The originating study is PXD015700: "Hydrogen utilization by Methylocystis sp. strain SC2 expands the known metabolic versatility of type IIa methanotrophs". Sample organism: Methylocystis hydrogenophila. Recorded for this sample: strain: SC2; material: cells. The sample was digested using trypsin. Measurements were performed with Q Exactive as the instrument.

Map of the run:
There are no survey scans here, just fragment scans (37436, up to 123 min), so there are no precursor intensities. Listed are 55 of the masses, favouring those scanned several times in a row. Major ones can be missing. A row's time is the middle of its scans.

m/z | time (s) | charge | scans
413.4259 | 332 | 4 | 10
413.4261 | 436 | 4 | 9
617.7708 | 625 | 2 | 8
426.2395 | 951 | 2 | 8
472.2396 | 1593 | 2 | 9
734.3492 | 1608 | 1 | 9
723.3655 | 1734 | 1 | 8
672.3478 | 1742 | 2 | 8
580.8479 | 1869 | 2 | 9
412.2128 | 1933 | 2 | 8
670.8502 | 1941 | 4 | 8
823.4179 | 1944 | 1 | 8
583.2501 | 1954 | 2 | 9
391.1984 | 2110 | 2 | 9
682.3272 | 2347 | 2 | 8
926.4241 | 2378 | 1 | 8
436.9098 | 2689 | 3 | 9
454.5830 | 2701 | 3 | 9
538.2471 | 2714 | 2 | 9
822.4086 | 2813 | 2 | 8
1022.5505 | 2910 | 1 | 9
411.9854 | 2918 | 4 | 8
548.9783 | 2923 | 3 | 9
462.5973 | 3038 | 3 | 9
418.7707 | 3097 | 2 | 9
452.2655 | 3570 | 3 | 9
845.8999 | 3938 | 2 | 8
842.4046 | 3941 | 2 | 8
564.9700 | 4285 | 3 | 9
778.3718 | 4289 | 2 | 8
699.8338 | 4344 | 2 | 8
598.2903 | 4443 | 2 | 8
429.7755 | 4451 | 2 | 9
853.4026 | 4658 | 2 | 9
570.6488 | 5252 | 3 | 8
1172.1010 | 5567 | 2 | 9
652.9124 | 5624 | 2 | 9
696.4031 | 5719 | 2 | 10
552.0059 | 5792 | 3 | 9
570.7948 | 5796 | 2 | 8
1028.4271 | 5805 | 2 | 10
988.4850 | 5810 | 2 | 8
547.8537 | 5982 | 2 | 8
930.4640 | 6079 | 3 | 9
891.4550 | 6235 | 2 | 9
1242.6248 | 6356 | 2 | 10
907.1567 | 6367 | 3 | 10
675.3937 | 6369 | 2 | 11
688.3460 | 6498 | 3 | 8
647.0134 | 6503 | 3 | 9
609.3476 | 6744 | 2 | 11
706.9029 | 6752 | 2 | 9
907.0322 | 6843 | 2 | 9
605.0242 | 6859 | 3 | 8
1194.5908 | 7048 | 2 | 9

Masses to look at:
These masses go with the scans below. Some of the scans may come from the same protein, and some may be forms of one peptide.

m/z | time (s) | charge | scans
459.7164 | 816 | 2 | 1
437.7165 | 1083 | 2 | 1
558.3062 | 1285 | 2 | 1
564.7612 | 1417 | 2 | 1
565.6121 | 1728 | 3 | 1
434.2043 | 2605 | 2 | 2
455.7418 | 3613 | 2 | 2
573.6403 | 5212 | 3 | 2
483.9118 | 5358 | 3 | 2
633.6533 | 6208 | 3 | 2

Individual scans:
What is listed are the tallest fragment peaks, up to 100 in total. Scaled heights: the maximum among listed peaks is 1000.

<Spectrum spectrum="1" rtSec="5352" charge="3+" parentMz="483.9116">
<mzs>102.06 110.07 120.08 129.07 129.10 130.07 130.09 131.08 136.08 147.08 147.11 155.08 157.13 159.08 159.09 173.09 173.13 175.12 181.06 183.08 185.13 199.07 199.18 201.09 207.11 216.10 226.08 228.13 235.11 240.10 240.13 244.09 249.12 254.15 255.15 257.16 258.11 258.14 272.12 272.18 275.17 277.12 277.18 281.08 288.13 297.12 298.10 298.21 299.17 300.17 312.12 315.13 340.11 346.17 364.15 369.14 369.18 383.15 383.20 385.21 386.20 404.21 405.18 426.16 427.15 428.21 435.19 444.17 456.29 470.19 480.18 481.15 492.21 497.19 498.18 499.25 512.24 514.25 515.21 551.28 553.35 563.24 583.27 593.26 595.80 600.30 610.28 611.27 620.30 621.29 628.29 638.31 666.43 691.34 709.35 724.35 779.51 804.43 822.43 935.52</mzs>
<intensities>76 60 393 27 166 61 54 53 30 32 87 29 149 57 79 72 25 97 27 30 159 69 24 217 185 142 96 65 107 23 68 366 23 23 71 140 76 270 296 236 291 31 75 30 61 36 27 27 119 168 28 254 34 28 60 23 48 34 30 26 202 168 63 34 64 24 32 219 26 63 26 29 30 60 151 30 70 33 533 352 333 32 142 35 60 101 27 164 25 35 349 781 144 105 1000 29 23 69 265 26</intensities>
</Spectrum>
Match: NEAEALLASFEQK
Conf.: 0.99
From: ATP synthase subunit b (atpF, A0ABX6EFT6, Methylocystis rosea)
Annotation: E immonium (102.06) | F immonium (120.08) | y(1)-H2O (129.10) | y(1)-NH3 (130.09) | internal AS-CO (131.08) | y(1) (147.11) | internal AL-CO (157.13) | internal AS (159.08) | internal EA-CO (173.09) | internal EA-H2O (183.08) | internal AL (185.13) | internal EA (201.09) | internal SF-CO (207.11) | a(2) (216.10) | b(2)-H2O (226.08) | internal SF (235.11) | internal EQ-H2O (240.10) | b(2) (244.09) | internal FE-CO (249.12) | y(2)-H2O (257.16) | internal EQ (258.11) | y(2)-NH3 (258.14) | internal AEA (272.12) | y(2) (275.17) | internal FE (277.12) | b(3)-H2O (297.12) | b(3)-NH3 (298.10) | internal ALL (298.21) | b(3) (315.13) | y(6)-H2O 2+ (346.17) | internal SFE (364.15) | internal AEAL (385.21) | y(3)-H2O (386.20) | y(3) (404.21) | internal FEQ (405.18) | b(4)-H2O (426.16) | b(4)-NH3 (427.15) | internal ASFE (435.19) | b(4) (444.17) | internal SFEQ (492.21) | b(5)-H2O (497.19) | b(5)-NH3 (498.18) | b(5) (515.21) | y(4) (551.28) | a(6) (600.30) | b(6)-H2O (610.28) | b(6)-NH3 (611.27) | y(5)-H2O (620.30) | y(5)-NH3 (621.29) | b(6) (628.29) | y(5) (638.31) | y(6)-H2O (691.34) | y(6) (709.35) | b(7)-NH3 (724.35) | y(7)-H2O (804.43) | y(7) (822.43) | y(8) (935.52)

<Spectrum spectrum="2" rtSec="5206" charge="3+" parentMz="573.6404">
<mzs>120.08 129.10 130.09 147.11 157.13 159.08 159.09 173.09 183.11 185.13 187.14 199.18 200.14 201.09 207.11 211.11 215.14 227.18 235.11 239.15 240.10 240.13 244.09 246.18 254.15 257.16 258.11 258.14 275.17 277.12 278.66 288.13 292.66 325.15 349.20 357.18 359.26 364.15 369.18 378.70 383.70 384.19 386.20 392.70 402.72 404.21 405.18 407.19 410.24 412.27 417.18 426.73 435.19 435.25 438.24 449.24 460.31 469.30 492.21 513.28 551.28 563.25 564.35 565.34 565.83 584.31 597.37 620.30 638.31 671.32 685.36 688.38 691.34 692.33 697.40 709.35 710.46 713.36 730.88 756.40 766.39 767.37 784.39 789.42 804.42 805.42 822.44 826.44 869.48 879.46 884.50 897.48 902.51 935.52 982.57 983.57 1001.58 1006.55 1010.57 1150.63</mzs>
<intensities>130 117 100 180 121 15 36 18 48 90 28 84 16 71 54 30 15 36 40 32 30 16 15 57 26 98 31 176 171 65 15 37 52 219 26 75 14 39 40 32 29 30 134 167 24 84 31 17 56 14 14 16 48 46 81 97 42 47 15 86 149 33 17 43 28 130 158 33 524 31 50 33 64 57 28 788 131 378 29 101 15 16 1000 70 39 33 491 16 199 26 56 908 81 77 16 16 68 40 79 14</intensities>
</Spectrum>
Compared with scan 1, this peptide measures about 269.19 Da heavier. Recurring here: scan 1's y(1), y(2), y(3), y(4), y(5), y(6), y(7) and y(8). Shifted by that mass: scan 1's b(2) to 513.28 (b(4) here), b(3) to 584.31 (b(5) here), b(4) to 713.36 (b(6) here), b(5) to 784.39 (b(7) here), b(6) to 897.48 (b(8) here).
Match: LRNEAEALLASFEQK
Conf.: 0.99
From: ATP synthase subunit b (atpF, A0ABX6EFT6, Methylocystis rosea)
Annotation: F immonium (120.08) | y(1)-H2O (129.10) | y(1)-NH3 (130.09) | y(1) (147.11) | internal AL-CO (157.13) | internal AS (159.08) | internal EA-CO (173.09) | internal AL (185.13) | internal LL-CO (199.18) | internal EA (201.09) | internal SF-CO (207.11) | internal LL (227.18) | internal SF (235.11) | internal EQ-H2O (240.10) | internal NE (244.09) | y(2)-H2O (257.16) | internal EQ (258.11) | y(2)-NH3 (258.14) | y(2) (275.17) | internal FE (277.12) | b(5) 2+ (292.66) | b(6) 2+ (357.18) | internal SFE (364.15) | b(7)-H2O 2+ (383.70) | b(7)-NH3 2+ (384.19) | y(3)-H2O (386.20) | b(7) 2+ (392.70) | y(7)-H2O 2+ (402.72) | y(3) (404.21) | internal FEQ (405.18) | internal ASFE (435.19) | b(8) 2+ (449.24) | internal SFEQ (492.21) | b(4) (513.28) | y(4) (551.28) | b(5) (584.31) | y(5)-H2O (620.30) | y(5) (638.31) | a(6) (685.36) | y(6)-H2O (691.34) | y(6) (709.35) | b(6) (713.36) | a(7) (756.40) | b(7)-H2O (766.39) | b(7)-NH3 (767.37) | b(7) (784.39) | y(7)-H2O (804.42) | y(7)-NH3 (805.42) | y(7) (822.44) | a(8) (869.48) | b(8) (897.48) | y(8) (935.52) | a(9) (982.57) | a(9) 13C (983.57) | y(9) (1006.55) | b(9) (1010.57)

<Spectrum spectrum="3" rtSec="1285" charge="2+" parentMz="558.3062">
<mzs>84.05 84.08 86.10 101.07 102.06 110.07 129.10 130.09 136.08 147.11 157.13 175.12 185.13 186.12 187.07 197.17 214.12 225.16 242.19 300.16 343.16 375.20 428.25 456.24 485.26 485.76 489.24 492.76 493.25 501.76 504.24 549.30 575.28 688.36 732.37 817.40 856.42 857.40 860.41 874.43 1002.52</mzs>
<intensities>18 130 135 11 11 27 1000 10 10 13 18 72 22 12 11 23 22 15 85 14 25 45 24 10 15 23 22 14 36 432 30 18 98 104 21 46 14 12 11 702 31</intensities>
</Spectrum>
Match: IKGELAEAER
Conf.: 0.99
From: ATP synthase subunit b (atpF, A0ABX6EFT6, Methylocystis rosea)
Annotation: E-H2O immonium (84.05) | K-NH3 immonium (84.08) | L/I immonium (86.10) | E immonium (102.06) | internal LA-CO (157.13) | y(1) (175.12) | internal LA (185.13) | internal KG (186.12) | internal GE (187.07) | b(2)-NH3 (225.16) | b(2) (242.19) | internal GEL (300.16) | y(3) (375.20) | b(4) (428.25) | y(9)-H2O 2+ (492.76) | y(9)-NH3 2+ (493.25) | y(9) 2+ (501.76) | y(4) (504.24) | parent-H2O 2+ (549.30) | y(5) (575.28) | y(6) (688.36) | y(7) (817.40) | y(8)-H2O (856.42) | y(8)-NH3 (857.40) | y(8) (874.43) | y(9) (1002.52)

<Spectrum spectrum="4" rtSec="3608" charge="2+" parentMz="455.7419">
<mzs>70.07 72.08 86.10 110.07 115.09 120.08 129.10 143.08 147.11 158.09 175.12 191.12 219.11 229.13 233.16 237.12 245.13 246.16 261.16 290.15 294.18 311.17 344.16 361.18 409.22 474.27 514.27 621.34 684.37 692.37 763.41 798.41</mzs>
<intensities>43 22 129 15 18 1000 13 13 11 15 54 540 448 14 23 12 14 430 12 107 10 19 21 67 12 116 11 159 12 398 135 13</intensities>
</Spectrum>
Match: FAAFIDAR
Conf.: 0.99
From: ATP synthase subunit b (atpF, A0ABX6EFT6, Methylocystis rosea)
Annotation: L/I immonium (86.10) | internal AA-CO (115.09) | F immonium (120.08) | internal AA (143.08) | y(1)-NH3 (158.09) | y(1) (175.12) | a(2) (191.12) | b(2) (219.11) | y(2)-NH3 (229.13) | internal FI-CO (233.16) | y(2) (246.16) | internal FI (261.16) | b(3) (290.15) | y(5) 2+ (311.17) | y(3)-NH3 (344.16) | y(3) (361.18) | y(4) (474.27) | y(5) (621.34) | y(6) (692.37) | y(7) (763.41)

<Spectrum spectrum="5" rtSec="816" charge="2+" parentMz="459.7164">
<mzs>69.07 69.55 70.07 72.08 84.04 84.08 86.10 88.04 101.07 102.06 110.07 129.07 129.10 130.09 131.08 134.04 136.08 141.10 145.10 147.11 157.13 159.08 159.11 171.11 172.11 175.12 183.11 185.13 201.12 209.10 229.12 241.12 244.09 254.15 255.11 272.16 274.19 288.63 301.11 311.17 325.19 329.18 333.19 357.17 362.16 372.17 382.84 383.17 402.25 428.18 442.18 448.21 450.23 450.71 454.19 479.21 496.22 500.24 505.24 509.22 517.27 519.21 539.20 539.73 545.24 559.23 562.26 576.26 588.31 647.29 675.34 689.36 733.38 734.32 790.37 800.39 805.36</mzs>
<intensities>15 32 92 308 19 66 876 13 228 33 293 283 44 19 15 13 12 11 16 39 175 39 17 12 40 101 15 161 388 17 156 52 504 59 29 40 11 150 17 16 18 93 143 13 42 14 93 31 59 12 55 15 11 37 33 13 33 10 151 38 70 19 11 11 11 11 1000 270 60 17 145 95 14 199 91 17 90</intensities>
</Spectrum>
Match: GADIGGDASR
Conf.: 0.99
From: a variant or close relative of Alpha/beta hydrolase (F7D13_09020, A0ABX6EL54, Methylocystis rosea)
Annotation: L/I immonium (86.10) | D immonium (88.04) | a(2) (101.07) | b(2) (129.07) | internal AS-CO (131.08) | internal AS (159.08) | internal IG (171.11) | y(1) (175.12) | internal DI-CO (201.12) | internal DI (229.12) | b(3) (244.09) | internal GGDA (301.11) | a(4) (329.18) | y(3) (333.19) | b(4) (357.17) | y(4) (448.21) | parent-H2O 2+ (450.71) | y(5) (505.24) | y(6) (562.26) | y(7) (675.34) | y(8) (790.37)

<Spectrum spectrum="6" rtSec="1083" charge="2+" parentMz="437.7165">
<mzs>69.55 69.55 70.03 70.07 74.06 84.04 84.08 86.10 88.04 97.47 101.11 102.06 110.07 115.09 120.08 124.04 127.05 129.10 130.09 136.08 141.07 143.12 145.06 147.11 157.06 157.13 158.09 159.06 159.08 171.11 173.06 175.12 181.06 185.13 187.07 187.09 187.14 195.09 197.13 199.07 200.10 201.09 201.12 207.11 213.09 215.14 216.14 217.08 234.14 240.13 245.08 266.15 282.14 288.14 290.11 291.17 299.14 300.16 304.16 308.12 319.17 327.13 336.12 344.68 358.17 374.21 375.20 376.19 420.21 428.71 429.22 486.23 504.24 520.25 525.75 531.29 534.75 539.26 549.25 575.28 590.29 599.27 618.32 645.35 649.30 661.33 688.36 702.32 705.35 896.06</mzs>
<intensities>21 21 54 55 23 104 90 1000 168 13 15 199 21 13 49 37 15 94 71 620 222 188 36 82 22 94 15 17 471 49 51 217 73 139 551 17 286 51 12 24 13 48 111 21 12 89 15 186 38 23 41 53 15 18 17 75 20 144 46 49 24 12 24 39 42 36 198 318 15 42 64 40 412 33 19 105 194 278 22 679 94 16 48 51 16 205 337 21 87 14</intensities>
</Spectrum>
Compared with scan 3, the neutral mass is about 241.18 Da lighter. Shared peaks include scan 3's y(1), y(3), y(4), y(5) and y(6). Moved by the same mass: scan 3's b(4) to 187.07 (b(2) here).
Match: GELAEAER
Conf.: 0.99
From: ATP synthase subunit b (atpF, A0ABX6EFT6, Methylocystis rosea)
Annotation: E-H2O immonium (84.04) | L/I immonium (86.10) | E immonium (102.06) | internal LA-CO (157.13) | y(1)-NH3 (158.09) | a(2) (159.08) | y(1) (175.12) | internal LA (185.13) | b(2) (187.07) | internal AE (201.09) | b(3)-H2O (282.14) | y(5) 2+ (288.14) | b(3) (300.16) | y(2) (304.16) | y(6) 2+ (344.68) | y(3)-NH3 (358.17) | y(3) (375.20) | parent-H2O 2+ (428.71) | y(4)-H2O (486.23) | y(4) (504.24) | y(5) (575.28) | y(6) (688.36)

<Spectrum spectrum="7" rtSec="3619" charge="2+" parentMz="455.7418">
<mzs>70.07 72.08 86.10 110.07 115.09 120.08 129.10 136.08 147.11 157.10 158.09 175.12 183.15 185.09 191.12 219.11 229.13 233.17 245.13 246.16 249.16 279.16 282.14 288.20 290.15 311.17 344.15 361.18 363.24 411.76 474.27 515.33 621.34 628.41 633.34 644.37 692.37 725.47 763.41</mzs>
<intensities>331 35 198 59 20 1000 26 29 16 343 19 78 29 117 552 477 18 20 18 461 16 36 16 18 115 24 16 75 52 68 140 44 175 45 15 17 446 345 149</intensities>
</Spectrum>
The same precursor as scan 4 and at about the same time. The peaks in common include that scan's y(1), y(2), y(3), y(4), y(5), y(5) 2+, y(6) and y(7).
Match: FAAFIDAR
Conf.: 0.99
From: ATP synthase subunit b (atpF, A0ABX6EFT6, Methylocystis rosea)
Annotation: L/I immonium (86.10) | F immonium (120.08) | y(1)-NH3 (158.09) | y(1) (175.12) | a(2) (191.12) | b(2) (219.11) | y(2)-NH3 (229.13) | y(2) (246.16) | b(3) (290.15) | y(5) 2+ (311.17) | y(3)-NH3 (344.15) | y(3) (361.18) | y(4) (474.27) | y(5) (621.34) | y(6) (692.37) | y(7) (763.41)

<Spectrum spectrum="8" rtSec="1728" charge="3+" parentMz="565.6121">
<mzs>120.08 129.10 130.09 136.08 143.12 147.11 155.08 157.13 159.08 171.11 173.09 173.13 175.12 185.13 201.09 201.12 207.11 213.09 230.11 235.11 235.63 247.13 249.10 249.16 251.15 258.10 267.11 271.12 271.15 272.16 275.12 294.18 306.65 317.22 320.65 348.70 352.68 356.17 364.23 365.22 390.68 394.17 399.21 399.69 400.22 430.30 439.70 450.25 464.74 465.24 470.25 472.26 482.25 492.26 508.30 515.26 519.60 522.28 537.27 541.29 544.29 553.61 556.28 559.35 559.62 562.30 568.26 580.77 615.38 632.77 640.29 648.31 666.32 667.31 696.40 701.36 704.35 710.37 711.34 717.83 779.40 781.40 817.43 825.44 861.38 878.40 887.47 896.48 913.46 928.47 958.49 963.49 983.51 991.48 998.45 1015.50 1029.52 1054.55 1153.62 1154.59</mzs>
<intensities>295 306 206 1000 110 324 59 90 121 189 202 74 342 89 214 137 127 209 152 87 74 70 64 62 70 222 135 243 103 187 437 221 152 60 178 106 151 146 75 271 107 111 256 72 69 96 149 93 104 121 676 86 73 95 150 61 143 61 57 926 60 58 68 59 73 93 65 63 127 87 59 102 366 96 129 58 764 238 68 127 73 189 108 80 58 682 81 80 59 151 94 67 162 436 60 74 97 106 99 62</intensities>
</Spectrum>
Match: LAQHSEPDIYAASHR
Conf.: 0.99
From: Phosphoenolpyruvate carboxykinase (ATP) (pckA, A0A3G8M7U6, Methylocystis rosea)
Annotation: Y immonium (136.08) | a(2) (157.13) | internal AS (159.08) | y(1) (175.12) | b(2) (185.13) | internal YA-CO (207.11) | internal PD (213.09) | internal AAS (230.11) | internal YA (235.11) | y(4) 2+ (235.63) | y(5) 2+ (271.15) | y(6) 2+ (352.68) | y(3) (399.21) | b(8) 2+ (439.70) | b(4) (450.25) | y(4) (470.25) | y(9) 2+ (515.26) | b(5) (537.27) | y(5) (541.29) | b(12)-NH3 2+ (640.29) | b(6)-H2O (648.31) | b(6) (666.32) | y(6) (704.35) | y(7) (817.43) | b(8)-NH3 (861.38) | b(8) (878.40) | a(9) (963.49) | b(9) (991.48) | y(9) (1029.52)

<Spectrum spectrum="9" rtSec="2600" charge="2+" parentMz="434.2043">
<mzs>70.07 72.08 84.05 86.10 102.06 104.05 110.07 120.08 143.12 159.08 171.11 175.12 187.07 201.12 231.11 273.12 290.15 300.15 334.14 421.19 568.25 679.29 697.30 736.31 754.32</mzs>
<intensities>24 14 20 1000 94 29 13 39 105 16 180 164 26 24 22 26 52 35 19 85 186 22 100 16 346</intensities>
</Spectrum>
Match: LGEFMDR
Conf.: 0.99
From: ATP synthase subunit b (atpF, A0ABX6EFT6, Methylocystis rosea)
Annotation: E-H2O immonium (84.05) | L/I immonium (86.10) | E immonium (102.06) | M immonium (104.05) | F immonium (120.08) | a(2) (143.12) | internal GE-CO (159.08) | b(2) (171.11) | y(1) (175.12) | internal GE (187.07) | y(2)-NH3 (273.12) | y(2) (290.15) | b(3) (300.15) | internal GEF (334.14) | y(3) (421.19) | y(4) (568.25) | y(5)-H2O (679.29) | y(5) (697.30) | y(6)-H2O (736.31) | y(6) (754.32)

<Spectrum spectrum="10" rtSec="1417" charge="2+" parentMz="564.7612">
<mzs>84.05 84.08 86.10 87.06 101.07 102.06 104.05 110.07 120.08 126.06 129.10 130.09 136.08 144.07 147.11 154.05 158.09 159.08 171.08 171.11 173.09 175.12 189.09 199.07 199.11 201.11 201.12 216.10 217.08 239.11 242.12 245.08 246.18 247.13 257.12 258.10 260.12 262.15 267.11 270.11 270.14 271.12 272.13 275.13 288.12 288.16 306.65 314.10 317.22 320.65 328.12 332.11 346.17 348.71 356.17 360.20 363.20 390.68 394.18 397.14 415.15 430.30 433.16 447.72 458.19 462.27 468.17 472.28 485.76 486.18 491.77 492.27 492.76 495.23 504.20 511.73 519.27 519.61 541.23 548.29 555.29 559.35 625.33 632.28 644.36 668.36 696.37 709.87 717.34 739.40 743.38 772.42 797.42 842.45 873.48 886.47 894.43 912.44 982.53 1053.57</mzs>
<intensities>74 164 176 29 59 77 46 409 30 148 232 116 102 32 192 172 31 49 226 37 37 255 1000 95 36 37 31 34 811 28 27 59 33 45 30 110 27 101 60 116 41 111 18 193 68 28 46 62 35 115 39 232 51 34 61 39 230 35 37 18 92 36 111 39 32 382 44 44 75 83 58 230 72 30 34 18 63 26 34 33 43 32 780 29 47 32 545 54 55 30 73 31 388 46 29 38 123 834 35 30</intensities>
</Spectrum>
Match: SEDTAYVTSR
Conf.: 0.99
From: Alpha/beta hydrolase (F7D13_09020, A0ABX6EL54, Methylocystis rosea)
Annotation: E-H2O immonium (84.05) | E immonium (102.06) | Y immonium (136.08) | y(1)-NH3 (158.09) | internal TA (173.09) | y(1) (175.12) | a(2) (189.09) | b(2)-H2O (199.07) | internal VT (201.12) | b(2) (217.08) | internal ED (245.08) | y(2) (262.15) | internal DTA-H2O (270.11) | internal VTS-H2O (270.14) | internal DTA (288.12) | internal VTS (288.16) | b(3)-H2O (314.10) | b(3) (332.11) | y(3)-NH3 (346.17) | y(3) (363.20) | b(4)-H2O (415.15) | b(4) (433.16) | y(8)-H2O 2+ (447.72) | y(4) (462.27) | b(5)-H2O (486.18) | y(5) (625.33) | y(6) (696.37) | y(7) (797.42) | y(8)-H2O (894.43) | y(8) (912.44)
Looks chimeric with: HHHEVASAQHELGLK, 3+, precursor 564.96. Ions: y(1) (147.11) | b(2) (275.13) | y(3) (317.22) | y(4) (430.30) | b(4) (541.23) | y(5) (559.35) | y(9) (982.53) | y(10) (1053.57)

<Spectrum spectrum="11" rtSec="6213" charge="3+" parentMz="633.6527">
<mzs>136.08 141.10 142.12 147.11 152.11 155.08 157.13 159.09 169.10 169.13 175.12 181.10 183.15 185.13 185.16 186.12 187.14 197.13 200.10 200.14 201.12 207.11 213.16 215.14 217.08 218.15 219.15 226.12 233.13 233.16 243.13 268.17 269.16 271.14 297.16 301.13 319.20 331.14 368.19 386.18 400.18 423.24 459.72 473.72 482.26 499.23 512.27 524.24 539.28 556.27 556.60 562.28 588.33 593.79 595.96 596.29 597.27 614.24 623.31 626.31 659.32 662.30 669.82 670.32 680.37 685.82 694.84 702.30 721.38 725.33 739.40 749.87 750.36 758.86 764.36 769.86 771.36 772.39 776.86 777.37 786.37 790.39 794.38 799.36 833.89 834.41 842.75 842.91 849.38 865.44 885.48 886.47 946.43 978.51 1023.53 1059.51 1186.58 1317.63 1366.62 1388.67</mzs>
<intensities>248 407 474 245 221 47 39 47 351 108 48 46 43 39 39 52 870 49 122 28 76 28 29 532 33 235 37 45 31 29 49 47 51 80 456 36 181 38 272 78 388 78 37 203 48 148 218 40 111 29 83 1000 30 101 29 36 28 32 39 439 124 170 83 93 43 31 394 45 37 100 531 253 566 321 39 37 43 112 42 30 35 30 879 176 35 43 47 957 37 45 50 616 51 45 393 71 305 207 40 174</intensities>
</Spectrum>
Match: LTPAQAMYHFLSGYTAK
Conf.: 0.99
From: Phosphoenolpyruvate carboxykinase (ATP) (pckA, A0A3G8M7U6, Methylocystis rosea)
Annotation: Y immonium (136.08) | internal PA-CO (141.10) | y(1) (147.11) | internal PA (169.10) | a(2) (187.14) | b(2)-H2O (197.13) | internal AQ (200.10) | y(2)-H2O (200.14) | y(2)-NH3 (201.12) | b(2) (215.14) | y(2) (218.15) | internal AQA (271.14) | internal PAQ (297.16) | internal YH (301.13) | y(3) (319.20) | internal QAM (331.14) | internal PAQA (368.19) | y(4) (482.26) | internal PAQAM (499.23) | y(9) 2+ (512.27) | y(5) (539.28) | y(15) 3+ (562.28) | y(10) 2+ (593.79) | y(16) 3+ (595.96) | y(16) 3+ 13C (596.29) | y(6) (626.31) | y(11) 2+ (659.32) | internal PAQAMY (662.30) | y(12) 2+ (694.84) | y(7)-H2O (721.38) | y(7) (739.40) | y(13)-H2O 2+ (749.87) | y(13)-NH3 2+ (750.36) | y(13) 2+ (758.86) | y(14) 2+ (794.38) | y(15) 2+ (842.91) | y(8) (886.47) | y(9) (1023.53) | y(10) (1186.58) | y(11) (1317.63) | y(12) (1388.67)

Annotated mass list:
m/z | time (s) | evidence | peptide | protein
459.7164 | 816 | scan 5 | GADIGGDASR | a variant or close relative of Alpha/beta hydrolase (A0ABX6EL54)
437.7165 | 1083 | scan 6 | GELAEAER | atpF
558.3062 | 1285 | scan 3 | IKGELAEAER | atpF
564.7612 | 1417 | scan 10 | SEDTAYVTSR | Alpha/beta hydrolase (A0ABX6EL54)
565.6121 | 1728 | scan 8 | LAQHSEPDIYAASHR | pckA
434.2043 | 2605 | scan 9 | LGEFMDR | atpF
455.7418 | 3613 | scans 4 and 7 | FAAFIDAR | atpF
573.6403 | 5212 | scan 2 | LRNEAEALLASFEQK | atpF
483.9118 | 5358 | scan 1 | NEAEALLASFEQK | atpF
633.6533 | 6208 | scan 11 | LTPAQAMYHFLSGYTAK | pckA

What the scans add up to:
- Scans 1, 2, 3, 4, 6, 7 and 9: 6 peptides of ATP synthase subunit b (atpF, A0ABX6EFT6, Methylocystis rosea). These scans cover residues 29-36, 40-64 and 94-100 of its 159 residues.
- Scans 5 and 10: 2 peptides of Alpha/beta hydrolase (F7D13_09020, A0ABX6EL54, Methylocystis rosea) or of its close relatives.
- Scans 8 and 11: 2 peptides of Phosphoenolpyruvate carboxykinase (ATP) (pckA, A0A3G8M7U6, Methylocystis rosea). These scans cover residues 279-293 and 362-378 of its 533 residues.